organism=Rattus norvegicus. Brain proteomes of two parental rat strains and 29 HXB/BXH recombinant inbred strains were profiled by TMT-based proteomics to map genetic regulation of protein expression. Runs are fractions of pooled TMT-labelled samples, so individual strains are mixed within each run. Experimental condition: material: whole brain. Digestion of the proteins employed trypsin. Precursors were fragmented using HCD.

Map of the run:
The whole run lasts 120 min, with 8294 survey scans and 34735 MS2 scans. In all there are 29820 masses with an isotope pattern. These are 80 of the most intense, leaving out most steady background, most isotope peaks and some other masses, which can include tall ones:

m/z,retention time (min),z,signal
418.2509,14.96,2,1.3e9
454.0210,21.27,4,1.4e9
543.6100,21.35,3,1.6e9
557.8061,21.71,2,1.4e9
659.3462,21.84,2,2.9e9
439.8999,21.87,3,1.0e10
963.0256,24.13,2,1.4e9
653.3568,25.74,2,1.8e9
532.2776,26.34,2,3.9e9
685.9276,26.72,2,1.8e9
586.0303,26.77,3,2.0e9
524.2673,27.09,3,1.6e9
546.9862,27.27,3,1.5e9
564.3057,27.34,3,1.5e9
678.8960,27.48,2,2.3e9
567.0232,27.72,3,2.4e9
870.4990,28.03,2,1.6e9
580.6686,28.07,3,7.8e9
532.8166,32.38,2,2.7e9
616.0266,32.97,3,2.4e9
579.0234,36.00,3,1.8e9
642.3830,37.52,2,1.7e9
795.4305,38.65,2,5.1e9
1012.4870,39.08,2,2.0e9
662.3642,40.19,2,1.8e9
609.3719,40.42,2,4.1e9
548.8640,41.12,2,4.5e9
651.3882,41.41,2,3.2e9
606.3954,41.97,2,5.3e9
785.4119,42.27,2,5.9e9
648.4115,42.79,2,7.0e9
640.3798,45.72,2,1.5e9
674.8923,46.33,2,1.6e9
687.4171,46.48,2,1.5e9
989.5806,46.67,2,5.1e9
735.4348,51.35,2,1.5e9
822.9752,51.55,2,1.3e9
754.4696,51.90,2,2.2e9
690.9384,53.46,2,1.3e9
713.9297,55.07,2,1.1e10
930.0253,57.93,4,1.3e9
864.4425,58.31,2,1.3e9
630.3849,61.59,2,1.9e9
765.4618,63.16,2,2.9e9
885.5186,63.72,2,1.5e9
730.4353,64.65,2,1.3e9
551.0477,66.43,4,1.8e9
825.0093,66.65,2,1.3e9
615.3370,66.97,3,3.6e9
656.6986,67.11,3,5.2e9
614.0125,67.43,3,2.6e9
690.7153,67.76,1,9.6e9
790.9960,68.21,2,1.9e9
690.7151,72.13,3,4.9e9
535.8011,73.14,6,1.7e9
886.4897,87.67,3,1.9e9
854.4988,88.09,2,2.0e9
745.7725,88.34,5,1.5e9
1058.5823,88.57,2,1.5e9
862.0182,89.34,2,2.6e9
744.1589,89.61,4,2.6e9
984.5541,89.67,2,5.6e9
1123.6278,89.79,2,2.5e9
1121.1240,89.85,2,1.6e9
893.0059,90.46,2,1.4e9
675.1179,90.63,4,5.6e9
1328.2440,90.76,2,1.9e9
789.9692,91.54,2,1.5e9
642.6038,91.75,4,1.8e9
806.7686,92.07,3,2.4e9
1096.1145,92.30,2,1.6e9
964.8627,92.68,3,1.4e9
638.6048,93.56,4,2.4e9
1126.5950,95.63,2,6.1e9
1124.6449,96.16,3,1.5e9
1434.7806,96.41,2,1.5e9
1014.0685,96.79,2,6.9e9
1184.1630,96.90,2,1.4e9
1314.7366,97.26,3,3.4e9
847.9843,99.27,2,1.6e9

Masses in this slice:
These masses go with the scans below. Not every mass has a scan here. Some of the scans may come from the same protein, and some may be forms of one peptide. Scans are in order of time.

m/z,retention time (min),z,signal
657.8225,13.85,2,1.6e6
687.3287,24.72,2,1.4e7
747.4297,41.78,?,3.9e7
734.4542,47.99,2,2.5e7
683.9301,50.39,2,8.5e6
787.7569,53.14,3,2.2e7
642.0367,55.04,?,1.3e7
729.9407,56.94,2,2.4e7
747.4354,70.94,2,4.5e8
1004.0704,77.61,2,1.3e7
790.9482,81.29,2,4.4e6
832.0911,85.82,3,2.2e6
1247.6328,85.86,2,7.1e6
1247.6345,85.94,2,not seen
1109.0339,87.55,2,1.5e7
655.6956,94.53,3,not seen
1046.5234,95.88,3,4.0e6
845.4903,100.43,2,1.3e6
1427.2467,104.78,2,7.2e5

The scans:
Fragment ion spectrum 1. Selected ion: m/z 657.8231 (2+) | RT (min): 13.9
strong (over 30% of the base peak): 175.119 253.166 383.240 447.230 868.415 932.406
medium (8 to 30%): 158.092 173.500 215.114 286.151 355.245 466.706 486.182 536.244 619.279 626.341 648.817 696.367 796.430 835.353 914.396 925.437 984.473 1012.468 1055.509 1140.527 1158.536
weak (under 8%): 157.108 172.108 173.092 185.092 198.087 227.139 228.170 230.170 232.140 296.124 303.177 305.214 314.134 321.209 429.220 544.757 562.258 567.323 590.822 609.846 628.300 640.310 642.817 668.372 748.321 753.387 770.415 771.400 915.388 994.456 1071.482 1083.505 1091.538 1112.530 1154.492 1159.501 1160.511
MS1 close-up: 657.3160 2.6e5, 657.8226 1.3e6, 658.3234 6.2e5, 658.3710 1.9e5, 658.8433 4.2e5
First choice: (ac)-ALRPSEGDGSAGR
Confidence: 0.99
Protein: TBC1 domain family member 20 (Tbc1d20, F7EVY6)
Fragment matches:
| m/z | ion |
|---|---|
| 175.119 | y1 |
| 232.140 | y2 |
| 303.177 | y3 |
| 447.230 | y5 |
| 562.258 | y6 |
| 619.279 | y7 |
| 748.321 | y8 |
| 835.353 | y9 |
| 932.406 | y10 |
| 466.706 | y10 2+ |
| 544.757 | y11 2+ |
| 227.139 | b2 |
| 383.240 | b3 |
| 567.323 | b5 |
| 696.367 | b6 |
| 753.387 | b7 |
| 868.415 | b8 |
| 925.437 | b9 |
| 1012.468 | b10 |
| 1083.505 | b11 |
| 1140.527 | b12 |
| 157.108 | y1-H2O |
| 158.092 | y1-NH3 |
| 215.114 | y2-NH3 |
| 286.151 | y3-NH3 |
| 429.220 | y5-H2O |
| 914.396 | y10-H2O |
| 915.388 | y10-NH3 |
| 1071.482 | y11-NH3 |
| 536.244 | y11-NH3 2+ |
| 994.456 | b10-H2O |
| 355.245 | a3 |
| 668.372 | a6 |
| 984.473 | a10 |
| 1055.509 | a11 |
| 1112.530 | a12 |
| 648.817 | prec-H2O 2+ |
| 185.092 | int. PS |
| 296.124 | int. PSE-H2O |
| 314.134 | int. PSE |
| 486.182 | int. PSEGD |

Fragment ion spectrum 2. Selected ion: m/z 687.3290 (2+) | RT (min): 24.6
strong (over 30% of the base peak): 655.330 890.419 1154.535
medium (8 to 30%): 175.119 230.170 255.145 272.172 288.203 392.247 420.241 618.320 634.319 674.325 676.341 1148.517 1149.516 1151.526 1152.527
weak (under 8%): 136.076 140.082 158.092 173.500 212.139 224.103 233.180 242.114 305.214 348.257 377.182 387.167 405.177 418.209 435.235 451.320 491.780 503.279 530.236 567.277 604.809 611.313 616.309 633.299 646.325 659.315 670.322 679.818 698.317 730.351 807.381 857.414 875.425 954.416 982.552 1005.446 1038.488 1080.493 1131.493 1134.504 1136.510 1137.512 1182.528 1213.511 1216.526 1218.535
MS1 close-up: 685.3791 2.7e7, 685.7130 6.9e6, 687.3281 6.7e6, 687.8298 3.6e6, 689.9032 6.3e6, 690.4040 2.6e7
First choice: (tmtpro)-DM(ox)MPGSYPR
Confidence: 0.99
Protein: NADH dehydrogenase [ubiquinone] 1 beta subcomplex subunit 8, mitochondrial (Ndufb8, B2RYS8)
Fragment matches:
| m/z | ion |
|---|---|
| 175.119 | y1 |
| 272.172 | y2 |
| 435.235 | y3 |
| 676.341 | y6 |
| 807.381 | y7 |
| 954.416 | y8 |
| 420.241 | b1 |
| 567.277 | b2 |
| 698.317 | b3 |
| 158.092 | y1-NH3 |
| 255.145 | y2-NH3 |
| 418.209 | y3-NH3 |
| 659.315 | y6-NH3 |
| 890.419 | y8-CH4SO |
| 503.279 | b2-CH4SO |
| 634.319 | b3-CH4SO |
| 875.425 | b6-CH4SO |
| 1038.488 | b7-CH4SO |
| 392.247 | a1 |
| 670.322 | a3 |
| 655.330 | prec-CH4SO 2+ |
| 224.103 | int. PGS-H2O |
| 242.114 | int. PGS |
| 405.177 | int. PGSY |
| 136.076 | immonium Y |
| 305.214 | intact tag |

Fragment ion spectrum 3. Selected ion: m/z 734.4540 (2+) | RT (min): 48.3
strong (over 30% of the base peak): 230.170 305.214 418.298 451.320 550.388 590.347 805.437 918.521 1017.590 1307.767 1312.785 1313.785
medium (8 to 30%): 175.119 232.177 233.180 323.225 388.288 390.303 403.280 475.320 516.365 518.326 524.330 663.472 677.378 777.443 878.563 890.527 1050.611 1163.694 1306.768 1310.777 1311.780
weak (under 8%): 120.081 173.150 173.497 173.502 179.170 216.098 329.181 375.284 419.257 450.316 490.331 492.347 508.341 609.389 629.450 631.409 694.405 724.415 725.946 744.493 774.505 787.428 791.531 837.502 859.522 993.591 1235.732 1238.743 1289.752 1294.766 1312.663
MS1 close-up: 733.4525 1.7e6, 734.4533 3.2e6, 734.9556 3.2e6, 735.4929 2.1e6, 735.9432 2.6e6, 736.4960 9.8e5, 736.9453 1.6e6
First choice: (tmtpro)-LGDSQLVK(tmtpro)
Confidence: 0.99
Protein: a variant or close relative of DNA damage-binding protein 1 (Ddb1, Q9ESW0)
Fragment matches:
| m/z | ion |
|---|---|
| 451.320 | y1 |
| 550.388 | y2 |
| 663.472 | y3 |
| 791.531 | y4 |
| 878.563 | y5 |
| 993.591 | y6 |
| 1050.611 | y7 |
| 418.298 | b1 |
| 475.320 | b2 |
| 590.347 | b3 |
| 677.378 | b4 |
| 805.437 | b5 |
| 918.521 | b6 |
| 1017.590 | b7 |
| 774.505 | y4-NH3 |
| 787.428 | b5-H2O |
| 390.303 | a1 |
| 777.443 | a5 |
| 890.527 | a6 |
| 725.946 | prec-NH3 2+ |
| 216.098 | int. SQ |
| 329.181 | int. SQL |
| 305.214 | intact tag |

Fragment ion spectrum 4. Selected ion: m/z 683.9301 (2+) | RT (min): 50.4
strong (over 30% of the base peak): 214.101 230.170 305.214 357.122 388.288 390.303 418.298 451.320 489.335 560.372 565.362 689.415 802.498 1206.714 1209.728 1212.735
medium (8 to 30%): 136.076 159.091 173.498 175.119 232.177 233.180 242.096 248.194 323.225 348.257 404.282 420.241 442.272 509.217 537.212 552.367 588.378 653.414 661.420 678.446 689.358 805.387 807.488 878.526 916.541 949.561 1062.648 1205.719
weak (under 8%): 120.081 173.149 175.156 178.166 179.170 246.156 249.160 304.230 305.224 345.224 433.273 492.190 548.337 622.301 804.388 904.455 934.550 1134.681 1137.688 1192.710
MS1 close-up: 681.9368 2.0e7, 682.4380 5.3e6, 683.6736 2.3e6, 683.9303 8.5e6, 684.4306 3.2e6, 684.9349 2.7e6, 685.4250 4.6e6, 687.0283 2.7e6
First choice: (tmtpro)-LAAELNK(tmtpro)
Confidence: 0.99
Protein: Propionyl-CoA carboxylase alpha chain, mitochondrial (Pcca, A0A8I6A8G9)
Fragment matches:
| m/z | ion |
|---|---|
| 451.320 | y1 |
| 565.362 | y2 |
| 678.446 | y3 |
| 807.488 | y4 |
| 878.526 | y5 |
| 949.561 | y6 |
| 418.298 | b1 |
| 489.335 | b2 |
| 560.372 | b3 |
| 689.415 | b4 |
| 802.498 | b5 |
| 916.541 | b6 |
| 548.337 | y2-NH3 |
| 661.420 | y3-NH3 |
| 390.303 | a1 |
| 305.214 | intact tag |

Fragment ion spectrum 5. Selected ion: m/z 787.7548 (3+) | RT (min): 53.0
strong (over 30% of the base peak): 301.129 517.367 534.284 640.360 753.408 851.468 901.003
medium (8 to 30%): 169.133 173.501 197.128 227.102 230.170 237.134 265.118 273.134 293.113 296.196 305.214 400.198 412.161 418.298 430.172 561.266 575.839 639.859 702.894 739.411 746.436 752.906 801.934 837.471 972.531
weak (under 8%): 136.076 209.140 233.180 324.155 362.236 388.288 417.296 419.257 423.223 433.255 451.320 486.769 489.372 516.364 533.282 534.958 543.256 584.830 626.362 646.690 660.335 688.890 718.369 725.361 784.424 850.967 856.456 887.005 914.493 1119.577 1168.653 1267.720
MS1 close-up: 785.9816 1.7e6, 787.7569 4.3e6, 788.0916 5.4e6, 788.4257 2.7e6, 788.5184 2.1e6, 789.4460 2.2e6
First choice: (tmtpro)-GGDPSK(tmtpro)EPEPVVHYEI
Confidence: 0.99
Protein: NADH dehydrogenase [ubiquinone] 1 beta subcomplex subunit 8, mitochondrial (Ndufb8, B2RYS8)
Fragment matches:
| m/z | ion |
|---|---|
| 561.266 | y4 |
| 660.335 | y5 |
| 856.456 | y7 |
| 914.493 | y13 2+ |
| 362.236 | b1 |
| 419.257 | b2 |
| 534.284 | b3 |
| 718.369 | b5 |
| 575.839 | b6 2+ |
| 640.360 | b7 2+ |
| 688.890 | b8 2+ |
| 753.408 | b9 2+ |
| 801.934 | b10 2+ |
| 851.468 | b11 2+ |
| 901.003 | b12 2+ |
| 543.256 | y4-H2O |
| 169.133 | int. PV-CO |
| 197.128 | int. PV |
| 209.140 | int. VH-CO |
| 227.102 | int. EP |
| 237.134 | int. VH |
| 265.118 | int. YE-CO |
| 273.134 | int. HY-CO |
| 293.113 | int. YE |
| 296.196 | int. PVV |
| 301.129 | int. HY |
| 324.155 | int. PEP |
| 400.198 | int. VHY |
| 412.161 | int. HYE-H2O |
| 423.223 | int. PEPV |
| 430.172 | int. HYE |
| 433.255 | int. PVVH |
| 725.361 | int. PVVHYE |
| 746.436 | int. PSK(tmtpro)E |
| 972.531 | int. PSK(tmtpro)EPE |
| 136.076 | immonium Y |
| 305.214 | intact tag |

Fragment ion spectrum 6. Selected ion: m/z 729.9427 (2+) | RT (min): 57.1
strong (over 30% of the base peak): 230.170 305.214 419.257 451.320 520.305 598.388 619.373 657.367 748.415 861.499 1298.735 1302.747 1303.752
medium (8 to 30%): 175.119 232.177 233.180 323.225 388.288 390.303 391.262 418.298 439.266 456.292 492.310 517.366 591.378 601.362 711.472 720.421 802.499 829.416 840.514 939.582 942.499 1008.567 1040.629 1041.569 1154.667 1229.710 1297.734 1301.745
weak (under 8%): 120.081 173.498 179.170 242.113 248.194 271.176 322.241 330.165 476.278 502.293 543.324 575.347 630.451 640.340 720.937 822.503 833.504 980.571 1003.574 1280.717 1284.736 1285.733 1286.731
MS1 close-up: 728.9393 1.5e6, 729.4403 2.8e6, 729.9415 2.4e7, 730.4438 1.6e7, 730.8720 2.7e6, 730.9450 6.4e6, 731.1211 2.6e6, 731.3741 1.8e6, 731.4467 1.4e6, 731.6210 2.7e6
First choice: (tmtpro)-NTVEIFK(tmtpro)
Confidence: 0.99
Protein: Serum paraoxonase/arylesterase 2 (Pon2, Q6AXM8)
Fragment matches:
| m/z | ion |
|---|---|
| 451.320 | y1 |
| 598.388 | y2 |
| 711.472 | y3 |
| 840.514 | y4 |
| 939.582 | y5 |
| 1040.629 | y6 |
| 419.257 | b1 |
| 520.305 | b2 |
| 619.373 | b3 |
| 748.415 | b4 |
| 861.499 | b5 |
| 1008.567 | b6 |
| 822.503 | y4-H2O |
| 502.293 | b2-H2O |
| 601.362 | b3-H2O |
| 391.262 | a1 |
| 492.310 | a2 |
| 591.378 | a3 |
| 720.421 | a4 |
| 833.504 | a5 |
| 980.571 | a6 |
| 720.937 | prec-H2O 2+ |
| 330.165 | int. TVE |
| 120.081 | immonium F |
| 305.214 | intact tag |

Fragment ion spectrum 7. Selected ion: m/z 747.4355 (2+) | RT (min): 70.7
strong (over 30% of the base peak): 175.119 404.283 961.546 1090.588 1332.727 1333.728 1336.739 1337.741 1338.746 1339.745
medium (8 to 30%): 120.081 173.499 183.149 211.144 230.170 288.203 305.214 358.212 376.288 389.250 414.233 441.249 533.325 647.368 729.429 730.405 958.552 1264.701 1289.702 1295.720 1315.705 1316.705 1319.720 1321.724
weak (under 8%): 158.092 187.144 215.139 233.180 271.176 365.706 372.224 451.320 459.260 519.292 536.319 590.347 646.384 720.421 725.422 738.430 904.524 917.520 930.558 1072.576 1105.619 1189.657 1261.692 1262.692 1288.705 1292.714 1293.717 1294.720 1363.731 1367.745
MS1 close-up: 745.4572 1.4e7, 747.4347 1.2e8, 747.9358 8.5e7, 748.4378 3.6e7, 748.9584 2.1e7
First choice: (tmtpro)-VEGGTPLFTLR
Confidence: 0.99
Protein: Dihydrolipoyllysine-residue succinyltransferase component of 2-oxoglutarate dehydrogenase complex, mitochondrial (Dlst, Q01205)
Fragment matches:
| m/z | ion |
|---|---|
| 175.119 | y1 |
| 288.203 | y2 |
| 389.250 | y3 |
| 536.319 | y4 |
| 904.524 | y8 |
| 961.546 | y9 |
| 1090.588 | y10 |
| 404.283 | b1 |
| 533.325 | b2 |
| 590.347 | b3 |
| 647.368 | b4 |
| 958.552 | b7 |
| 1105.619 | b8 |
| 158.092 | y1-NH3 |
| 271.176 | y2-NH3 |
| 372.224 | y3-NH3 |
| 519.292 | y4-NH3 |
| 729.429 | y6-NH3 |
| 1072.576 | y10-H2O |
| 730.405 | b5-H2O |
| 376.288 | a1 |
| 930.558 | a7 |
| 738.430 | prec-H2O 2+ |
| 358.212 | int. PLF |
| 459.260 | int. TPLF |
| 120.081 | immonium F |
| 305.214 | intact tag |

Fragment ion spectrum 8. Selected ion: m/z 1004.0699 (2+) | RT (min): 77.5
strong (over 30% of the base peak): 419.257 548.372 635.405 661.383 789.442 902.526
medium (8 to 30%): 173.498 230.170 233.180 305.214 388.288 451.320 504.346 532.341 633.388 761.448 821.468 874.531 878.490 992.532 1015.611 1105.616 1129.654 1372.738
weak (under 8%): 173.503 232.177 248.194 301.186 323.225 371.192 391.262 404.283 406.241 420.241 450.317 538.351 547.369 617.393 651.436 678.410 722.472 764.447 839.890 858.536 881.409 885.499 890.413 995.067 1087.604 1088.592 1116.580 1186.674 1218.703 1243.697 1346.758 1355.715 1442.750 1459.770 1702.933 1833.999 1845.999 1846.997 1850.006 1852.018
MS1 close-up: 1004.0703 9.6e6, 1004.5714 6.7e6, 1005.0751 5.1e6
First choice: (tmtpro)-NLEQILNGGESPK(tmtpro)
Confidence: 0.99
Protein: Striatin-3 (Strn3, P58405)
Fragment matches:
| m/z | ion |
|---|---|
| 451.320 | y1 |
| 548.372 | y2 |
| 635.405 | y3 |
| 764.447 | y4 |
| 821.468 | y5 |
| 878.490 | y6 |
| 992.532 | y7 |
| 1105.616 | y8 |
| 1218.703 | y9 |
| 1346.758 | y10 |
| 419.257 | b1 |
| 532.341 | b2 |
| 661.383 | b3 |
| 789.442 | b4 |
| 902.526 | b5 |
| 1015.611 | b6 |
| 1129.654 | b7 |
| 1186.674 | b8 |
| 1243.697 | b9 |
| 1372.738 | b10 |
| 1459.770 | b11 |
| 617.393 | y3-H2O |
| 1087.604 | y8-H2O |
| 1088.592 | y8-NH3 |
| 885.499 | b5-NH3 |
| 1355.715 | b10-NH3 |
| 1442.750 | b11-NH3 |
| 391.262 | a1 |
| 504.346 | a2 |
| 633.388 | a3 |
| 761.448 | a4 |
| 874.531 | a5 |
| 995.067 | prec-H2O 2+ |
| 371.192 | int. LEQ |
| 305.214 | intact tag |

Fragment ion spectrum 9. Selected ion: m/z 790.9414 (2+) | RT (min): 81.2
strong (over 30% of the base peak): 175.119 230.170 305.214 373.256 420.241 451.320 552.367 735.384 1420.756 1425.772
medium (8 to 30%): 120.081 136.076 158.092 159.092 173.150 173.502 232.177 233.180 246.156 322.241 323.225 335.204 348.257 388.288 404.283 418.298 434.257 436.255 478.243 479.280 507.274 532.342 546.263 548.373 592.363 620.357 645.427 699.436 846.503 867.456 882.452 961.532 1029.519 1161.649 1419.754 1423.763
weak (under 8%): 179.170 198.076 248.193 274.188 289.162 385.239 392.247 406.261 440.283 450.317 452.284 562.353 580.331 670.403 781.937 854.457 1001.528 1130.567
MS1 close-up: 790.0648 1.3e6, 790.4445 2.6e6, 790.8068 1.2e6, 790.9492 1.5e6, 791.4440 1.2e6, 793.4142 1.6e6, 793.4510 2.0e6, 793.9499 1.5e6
First choice: (tmtpro)-DSLDFFTK(tmtpro)
Confidence: 0.99
Protein: Guanine nucleotide-binding protein-like 3 (Gnl3, Q811S9)
Fragment matches:
| m/z | ion |
|---|---|
| 451.320 | y1 |
| 552.367 | y2 |
| 699.436 | y3 |
| 846.503 | y4 |
| 961.532 | y5 |
| 1161.649 | y7 |
| 420.241 | b1 |
| 507.274 | b2 |
| 620.357 | b3 |
| 735.384 | b4 |
| 882.452 | b5 |
| 1029.519 | b6 |
| 1130.567 | b7 |
| 392.247 | a1 |
| 479.280 | a2 |
| 592.363 | a3 |
| 854.457 | a5 |
| 1001.528 | a6 |
| 781.937 | prec-H2O 2+ |
| 120.081 | immonium F |
| 305.214 | intact tag |

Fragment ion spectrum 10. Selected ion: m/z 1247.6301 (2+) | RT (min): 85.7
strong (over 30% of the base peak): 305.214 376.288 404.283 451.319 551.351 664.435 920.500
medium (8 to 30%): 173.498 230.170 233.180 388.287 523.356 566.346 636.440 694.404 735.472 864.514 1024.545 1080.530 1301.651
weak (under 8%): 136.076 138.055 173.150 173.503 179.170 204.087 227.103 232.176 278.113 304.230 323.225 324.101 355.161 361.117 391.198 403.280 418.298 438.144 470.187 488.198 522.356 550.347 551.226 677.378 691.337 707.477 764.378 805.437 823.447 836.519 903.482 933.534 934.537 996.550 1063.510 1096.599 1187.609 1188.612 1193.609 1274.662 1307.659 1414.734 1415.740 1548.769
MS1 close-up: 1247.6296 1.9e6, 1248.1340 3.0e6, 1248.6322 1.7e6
First choice: (tmtpro)-VFLAEC(cam)YNLC(cam)PEQDK(tmtpro)
Confidence: 0.99
Protein: BDNF/NT-3 growth factors receptor (Ntrk2, Q63604)
Fragment matches:
| m/z | ion |
|---|---|
| 451.319 | y1 |
| 566.346 | y2 |
| 694.404 | y3 |
| 823.447 | y4 |
| 920.500 | y5 |
| 1080.530 | y6 |
| 1193.609 | y7 |
| 1307.659 | y8 |
| 404.283 | b1 |
| 551.351 | b2 |
| 664.435 | b3 |
| 735.472 | b4 |
| 864.514 | b5 |
| 1024.545 | b6 |
| 1187.609 | b7 |
| 1301.651 | b8 |
| 1414.734 | b9 |
| 677.378 | y3-NH3 |
| 805.437 | y4-H2O |
| 903.482 | y5-NH3 |
| 1063.510 | y6-NH3 |
| 376.288 | a1 |
| 523.356 | a2 |
| 636.440 | a3 |
| 707.477 | a4 |
| 836.519 | a5 |
| 996.550 | a6 |
| 227.103 | int. PE |
| 278.113 | int. YN |
| 324.101 | int. C(cam)Y |
| 355.161 | int. PEQ |
| 361.117 | int. AEC(cam) |
| 391.198 | int. YNL |
| 438.144 | int. C(cam)YN |
| 470.187 | int. PEQD |
| 551.226 | int. C(cam)YNL |
| 136.076 | immonium Y |
| 305.214 | intact tag |
| 1188.612 | b7 isotope |
| 1415.740 | b9 isotope |

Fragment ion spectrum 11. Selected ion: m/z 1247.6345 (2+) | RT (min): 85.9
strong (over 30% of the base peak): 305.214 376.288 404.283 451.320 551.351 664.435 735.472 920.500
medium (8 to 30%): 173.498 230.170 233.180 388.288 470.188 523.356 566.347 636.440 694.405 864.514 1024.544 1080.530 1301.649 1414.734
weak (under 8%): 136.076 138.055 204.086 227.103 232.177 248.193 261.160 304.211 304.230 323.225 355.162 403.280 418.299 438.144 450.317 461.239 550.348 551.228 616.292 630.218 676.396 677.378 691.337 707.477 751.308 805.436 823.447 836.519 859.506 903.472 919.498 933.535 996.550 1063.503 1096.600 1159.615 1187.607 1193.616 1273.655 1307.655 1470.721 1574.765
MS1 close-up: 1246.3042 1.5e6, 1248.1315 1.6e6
Same precursor as scan 10 and at about the same time. Shared peaks include that scan's y1, y2, y3, y4, y5, y6, y7 and y8.
First choice: (tmtpro)-VFLAEC(cam)YNLC(cam)PEQDK(tmtpro)
Confidence: 0.99
Protein: BDNF/NT-3 growth factors receptor (Ntrk2, Q63604)
Fragment matches:
| m/z | ion |
|---|---|
| 451.320 | y1 |
| 566.347 | y2 |
| 694.405 | y3 |
| 823.447 | y4 |
| 920.500 | y5 |
| 1080.530 | y6 |
| 1193.616 | y7 |
| 1307.655 | y8 |
| 1470.721 | y9 |
| 404.283 | b1 |
| 551.351 | b2 |
| 664.435 | b3 |
| 735.472 | b4 |
| 864.514 | b5 |
| 1024.544 | b6 |
| 1187.607 | b7 |
| 1301.649 | b8 |
| 1414.734 | b9 |
| 1574.765 | b10 |
| 676.396 | y3-H2O |
| 677.378 | y3-NH3 |
| 805.436 | y4-H2O |
| 903.472 | y5-NH3 |
| 1063.503 | y6-NH3 |
| 376.288 | a1 |
| 523.356 | a2 |
| 636.440 | a3 |
| 707.477 | a4 |
| 836.519 | a5 |
| 996.550 | a6 |
| 1159.615 | a7 |
| 1273.655 | a8 |
| 227.103 | int. PE |
| 261.160 | int. FL |
| 355.162 | int. PEQ |
| 438.144 | int. C(cam)YN |
| 461.239 | int. FLAE |
| 470.188 | int. PEQD |
| 551.228 | int. C(cam)YNL |
| 136.076 | immonium Y |
| 305.214 | intact tag |

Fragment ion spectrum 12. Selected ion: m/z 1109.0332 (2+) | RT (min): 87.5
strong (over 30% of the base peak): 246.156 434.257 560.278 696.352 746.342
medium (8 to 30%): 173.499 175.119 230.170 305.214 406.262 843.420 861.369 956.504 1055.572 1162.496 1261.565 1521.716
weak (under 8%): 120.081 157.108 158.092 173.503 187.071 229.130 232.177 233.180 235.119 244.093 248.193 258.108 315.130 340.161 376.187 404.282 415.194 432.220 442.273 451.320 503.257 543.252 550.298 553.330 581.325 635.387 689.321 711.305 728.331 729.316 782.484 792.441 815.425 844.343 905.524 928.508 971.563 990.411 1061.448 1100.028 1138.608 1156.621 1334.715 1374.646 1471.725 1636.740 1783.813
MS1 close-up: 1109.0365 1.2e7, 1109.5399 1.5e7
First choice: (tmtpro)-EFDFLVTAEDGEGAGEAR
Confidence: 0.99
Protein: Striatin-3 (Strn3, P58405)
Fragment matches:
| m/z | ion |
|---|---|
| 175.119 | y1 |
| 246.156 | y2 |
| 432.220 | y4 |
| 503.257 | y5 |
| 560.278 | y6 |
| 689.321 | y7 |
| 746.342 | y8 |
| 861.369 | y9 |
| 990.411 | y10 |
| 1061.448 | y11 |
| 1162.496 | y12 |
| 1261.565 | y13 |
| 1374.646 | y14 |
| 1521.716 | y15 |
| 1636.740 | y16 |
| 1783.813 | y17 |
| 434.257 | b1 |
| 581.325 | b2 |
| 696.352 | b3 |
| 843.420 | b4 |
| 956.504 | b5 |
| 1055.572 | b6 |
| 1156.621 | b7 |
| 1471.725 | b10 |
| 157.108 | y1-H2O |
| 158.092 | y1-NH3 |
| 229.130 | y2-NH3 |
| 415.194 | y4-NH3 |
| 543.252 | y6-NH3 |
| 728.331 | y8-H2O |
| 729.316 | y8-NH3 |
| 844.343 | y9-NH3 |
| 1138.608 | b7-H2O |
| 406.262 | a1 |
| 553.330 | a2 |
| 815.425 | a4 |
| 928.508 | a5 |
| 1100.028 | prec-H2O 2+ |
| 187.071 | int. GE |
| 244.093 | int. GEG |
| 258.108 | int. EGA |
| 315.130 | int. GEGA |
| 376.187 | int. DFL |
| 120.081 | immonium F |
| 305.214 | intact tag |

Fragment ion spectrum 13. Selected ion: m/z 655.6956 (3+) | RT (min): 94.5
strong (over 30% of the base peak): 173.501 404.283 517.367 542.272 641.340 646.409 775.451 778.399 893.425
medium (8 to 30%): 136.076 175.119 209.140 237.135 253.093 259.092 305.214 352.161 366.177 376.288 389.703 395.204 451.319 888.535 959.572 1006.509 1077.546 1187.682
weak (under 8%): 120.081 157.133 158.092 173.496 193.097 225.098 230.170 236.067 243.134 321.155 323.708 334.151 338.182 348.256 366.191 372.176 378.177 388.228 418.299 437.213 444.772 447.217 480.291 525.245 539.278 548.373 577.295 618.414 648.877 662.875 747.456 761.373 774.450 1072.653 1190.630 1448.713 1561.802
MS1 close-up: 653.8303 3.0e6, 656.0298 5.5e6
First choice: (tmtpro)-VIEELALDHVFGYR
Confidence: 0.99
Protein: EMAP like 6 (Eml6, A0ABK0LRF1)
Fragment matches:
| m/z | ion |
|---|---|
| 175.119 | y1 |
| 338.182 | y2 |
| 395.204 | y3 |
| 542.272 | y4 |
| 641.340 | y5 |
| 778.399 | y6 |
| 389.703 | y6 2+ |
| 893.425 | y7 |
| 447.217 | y7 2+ |
| 1006.509 | y8 |
| 1077.546 | y9 |
| 539.278 | y9 2+ |
| 1190.630 | y10 |
| 1448.713 | y12 |
| 1561.802 | y13 |
| 404.283 | b1 |
| 517.367 | b2 |
| 646.409 | b3 |
| 775.451 | b4 |
| 888.535 | b5 |
| 959.572 | b6 |
| 1072.653 | b7 |
| 1187.682 | b8 |
| 662.875 | b9 2+ |
| 158.092 | y1-NH3 |
| 321.155 | y2-NH3 |
| 378.177 | y3-NH3 |
| 525.245 | y4-NH3 |
| 761.373 | y6-NH3 |
| 376.288 | a1 |
| 618.414 | a3 |
| 747.456 | a4 |
| 209.140 | int. HV-CO |
| 225.098 | int. DH-CO |
| 237.135 | int. HV |
| 243.134 | int. IE |
| 253.093 | int. DH |
| 259.092 | int. EE |
| 352.161 | int. DHV |
| 366.177 | int. LDH |
| 372.176 | int. IEE |
| 437.213 | int. ALDH |
| 120.081 | immonium F |
| 136.076 | immonium Y |
| 305.214 | intact tag |

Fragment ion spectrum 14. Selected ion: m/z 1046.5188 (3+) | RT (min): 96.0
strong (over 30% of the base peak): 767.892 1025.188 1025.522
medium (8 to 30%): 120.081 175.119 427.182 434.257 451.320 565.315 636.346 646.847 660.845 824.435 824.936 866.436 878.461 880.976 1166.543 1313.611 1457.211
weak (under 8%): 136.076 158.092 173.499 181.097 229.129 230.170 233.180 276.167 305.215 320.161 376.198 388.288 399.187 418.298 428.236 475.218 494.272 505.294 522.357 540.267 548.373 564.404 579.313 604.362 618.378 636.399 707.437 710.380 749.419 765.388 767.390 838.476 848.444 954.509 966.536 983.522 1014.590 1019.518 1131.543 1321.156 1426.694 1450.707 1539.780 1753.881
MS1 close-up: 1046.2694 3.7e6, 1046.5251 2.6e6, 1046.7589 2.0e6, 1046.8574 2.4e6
First choice: (tmtpro)-EALMEVM(ox)PYVDILFGNETEAATFAR
Confidence: 0.99
Protein: Adenosine kinase (Adk, A0A0G2K6X9)
Fragment matches:
| m/z | ion |
|---|---|
| 175.119 | y1 |
| 494.272 | y4 |
| 636.346 | y6 |
| 765.388 | y7 |
| 866.436 | y8 |
| 1166.543 | y11 |
| 1313.611 | y12 |
| 1426.694 | y13 |
| 1539.780 | y14 |
| 1753.881 | y16 |
| 434.257 | b1 |
| 505.294 | b2 |
| 618.378 | b3 |
| 749.419 | b4 |
| 878.461 | b5 |
| 158.092 | y1-NH3 |
| 229.129 | y2-NH3 |
| 376.198 | y3-NH3 |
| 1025.188 | prec-CH4SO 3+ |
| 320.161 | int. ATF |
| 475.218 | int. PYVD |
| 120.081 | immonium F |
| 136.076 | immonium Y |
| 305.215 | intact tag |
| 1025.522 | prec-CH4SO 3+ isotope |

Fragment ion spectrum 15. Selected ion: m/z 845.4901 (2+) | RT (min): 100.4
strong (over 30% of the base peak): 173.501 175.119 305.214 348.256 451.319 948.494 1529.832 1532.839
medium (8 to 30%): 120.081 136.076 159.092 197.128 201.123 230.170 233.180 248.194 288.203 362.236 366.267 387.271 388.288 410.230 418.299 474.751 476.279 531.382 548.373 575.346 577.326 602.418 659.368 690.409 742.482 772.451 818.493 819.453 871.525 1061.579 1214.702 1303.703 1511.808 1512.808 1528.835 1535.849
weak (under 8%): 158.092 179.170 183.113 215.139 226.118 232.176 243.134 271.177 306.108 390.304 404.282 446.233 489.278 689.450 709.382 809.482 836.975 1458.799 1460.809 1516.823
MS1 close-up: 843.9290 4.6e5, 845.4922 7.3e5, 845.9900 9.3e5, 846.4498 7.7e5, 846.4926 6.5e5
First choice: (tmtpro)-GNTLEEILEVLR
Confidence: 0.99
Protein: Serine protease inhibitor A3M (Serpina3m, Q63556)
Fragment matches:
| m/z | ion |
|---|---|
| 175.119 | y1 |
| 288.203 | y2 |
| 387.271 | y3 |
| 742.482 | y6 |
| 871.525 | y7 |
| 1214.702 | y10 |
| 362.236 | b1 |
| 476.279 | b2 |
| 577.326 | b3 |
| 690.409 | b4 |
| 819.453 | b5 |
| 948.494 | b6 |
| 1061.579 | b7 |
| 1303.703 | b9 |
| 158.092 | y1-NH3 |
| 271.177 | y2-NH3 |
| 836.975 | prec-NH3 2+ |
| 305.214 | intact tag |

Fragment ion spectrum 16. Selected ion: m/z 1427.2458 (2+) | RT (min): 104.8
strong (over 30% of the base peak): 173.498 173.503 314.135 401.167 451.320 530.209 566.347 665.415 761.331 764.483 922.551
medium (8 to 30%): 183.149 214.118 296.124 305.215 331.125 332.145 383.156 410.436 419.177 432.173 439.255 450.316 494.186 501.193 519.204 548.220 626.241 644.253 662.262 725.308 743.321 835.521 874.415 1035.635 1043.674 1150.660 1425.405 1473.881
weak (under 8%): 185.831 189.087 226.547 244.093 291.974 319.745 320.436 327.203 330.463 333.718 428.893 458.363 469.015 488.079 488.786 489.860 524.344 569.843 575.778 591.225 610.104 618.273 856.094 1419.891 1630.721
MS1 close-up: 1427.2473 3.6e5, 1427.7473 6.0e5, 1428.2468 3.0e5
First choice: (ac)-TSTSENVLFGMGNPLLDISAVVDK(tmtpro)
Confidence: 0.99
Protein: Adenosine kinase (Adk, A0A0G2K6X9)
Fragment matches:
| m/z | ion |
|---|---|
| 451.320 | y1 |
| 566.347 | y2 |
| 665.415 | y3 |
| 764.483 | y4 |
| 835.521 | y5 |
| 922.551 | y6 |
| 1035.635 | y7 |
| 1150.660 | y8 |
| 1473.881 | y11 |
| 332.145 | b3 |
| 419.177 | b4 |
| 548.220 | b5 |
| 662.262 | b6 |
| 761.331 | b7 |
| 874.415 | b8 |
| 314.135 | b3-H2O |
| 401.167 | b4-H2O |
| 530.209 | b5-H2O |
| 644.253 | b6-H2O |
| 743.321 | b7-H2O |
| 189.087 | int. ST |
| 214.118 | int. NV |
| 244.093 | int. EN |
| 327.203 | int. NVL |
| 331.125 | int. SEN |
| 432.173 | int. TSEN |
| 439.255 | int. PLLD |
| 305.215 | intact tag |

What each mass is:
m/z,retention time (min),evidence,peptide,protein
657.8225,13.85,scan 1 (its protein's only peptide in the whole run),(ac)-ALRPSEGDGSAGR,Tbc1d20 (rests on one peptide)
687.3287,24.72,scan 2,(tmtpro)-DM(ox)MPGSYPR,Ndufb8
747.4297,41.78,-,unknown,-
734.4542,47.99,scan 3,(tmtpro)-LGDSQLVK(tmtpro),a variant or close relative of Ddb1
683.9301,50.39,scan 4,(tmtpro)-LAAELNK(tmtpro),Pcca
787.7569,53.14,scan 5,(tmtpro)-GGDPSK(tmtpro)EPEPVVHYEI,Ndufb8
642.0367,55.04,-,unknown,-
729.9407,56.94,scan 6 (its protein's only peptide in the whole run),(tmtpro)-NTVEIFK(tmtpro),Pon2 (rests on one peptide)
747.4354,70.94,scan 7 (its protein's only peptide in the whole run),(tmtpro)-VEGGTPLFTLR,Dlst (rests on one peptide)
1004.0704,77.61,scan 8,(tmtpro)-NLEQILNGGESPK(tmtpro),Strn3
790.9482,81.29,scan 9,(tmtpro)-DSLDFFTK(tmtpro),Gnl3
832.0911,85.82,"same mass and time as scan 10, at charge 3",(tmtpro)-VFLAEC(cam)YNLC(cam)PEQDK(tmtpro),Ntrk2
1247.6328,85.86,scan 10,(tmtpro)-VFLAEC(cam)YNLC(cam)PEQDK(tmtpro),Ntrk2
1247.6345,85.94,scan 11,(tmtpro)-VFLAEC(cam)YNLC(cam)PEQDK(tmtpro),Ntrk2
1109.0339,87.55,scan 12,(tmtpro)-EFDFLVTAEDGEGAGEAR,Strn3
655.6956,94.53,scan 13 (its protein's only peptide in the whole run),(tmtpro)-VIEELALDHVFGYR,Eml6 (rests on one peptide)
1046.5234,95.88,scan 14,(tmtpro)-EALMEVM(ox)PYVDILFGNETEAATFAR,Adk
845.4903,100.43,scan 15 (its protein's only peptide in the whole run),(tmtpro)-GNTLEEILEVLR,Serpina3m (rests on one peptide)
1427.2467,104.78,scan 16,(ac)-TSTSENVLFGMGNPLLDISAVVDK(tmtpro),Adk

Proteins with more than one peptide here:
- Scans 2 and 5: 2 peptides of NADH dehydrogenase [ubiquinone] 1 beta subcomplex subunit 8, mitochondrial (Ndufb8, B2RYS8). These scans cover residues 35-43 and 171-186 of its 186 residues.
- Scans 8 and 12: 2 peptides of Striatin-3 (Strn3, P58405). These scans cover residues 217-229 and 301-318 of its 794 residues.
- Scans 14 and 16: 2 peptides of Adenosine kinase (Adk, A0A0G2K6X9). These scans cover residues 60-83 and 266-290 of its 403 residues.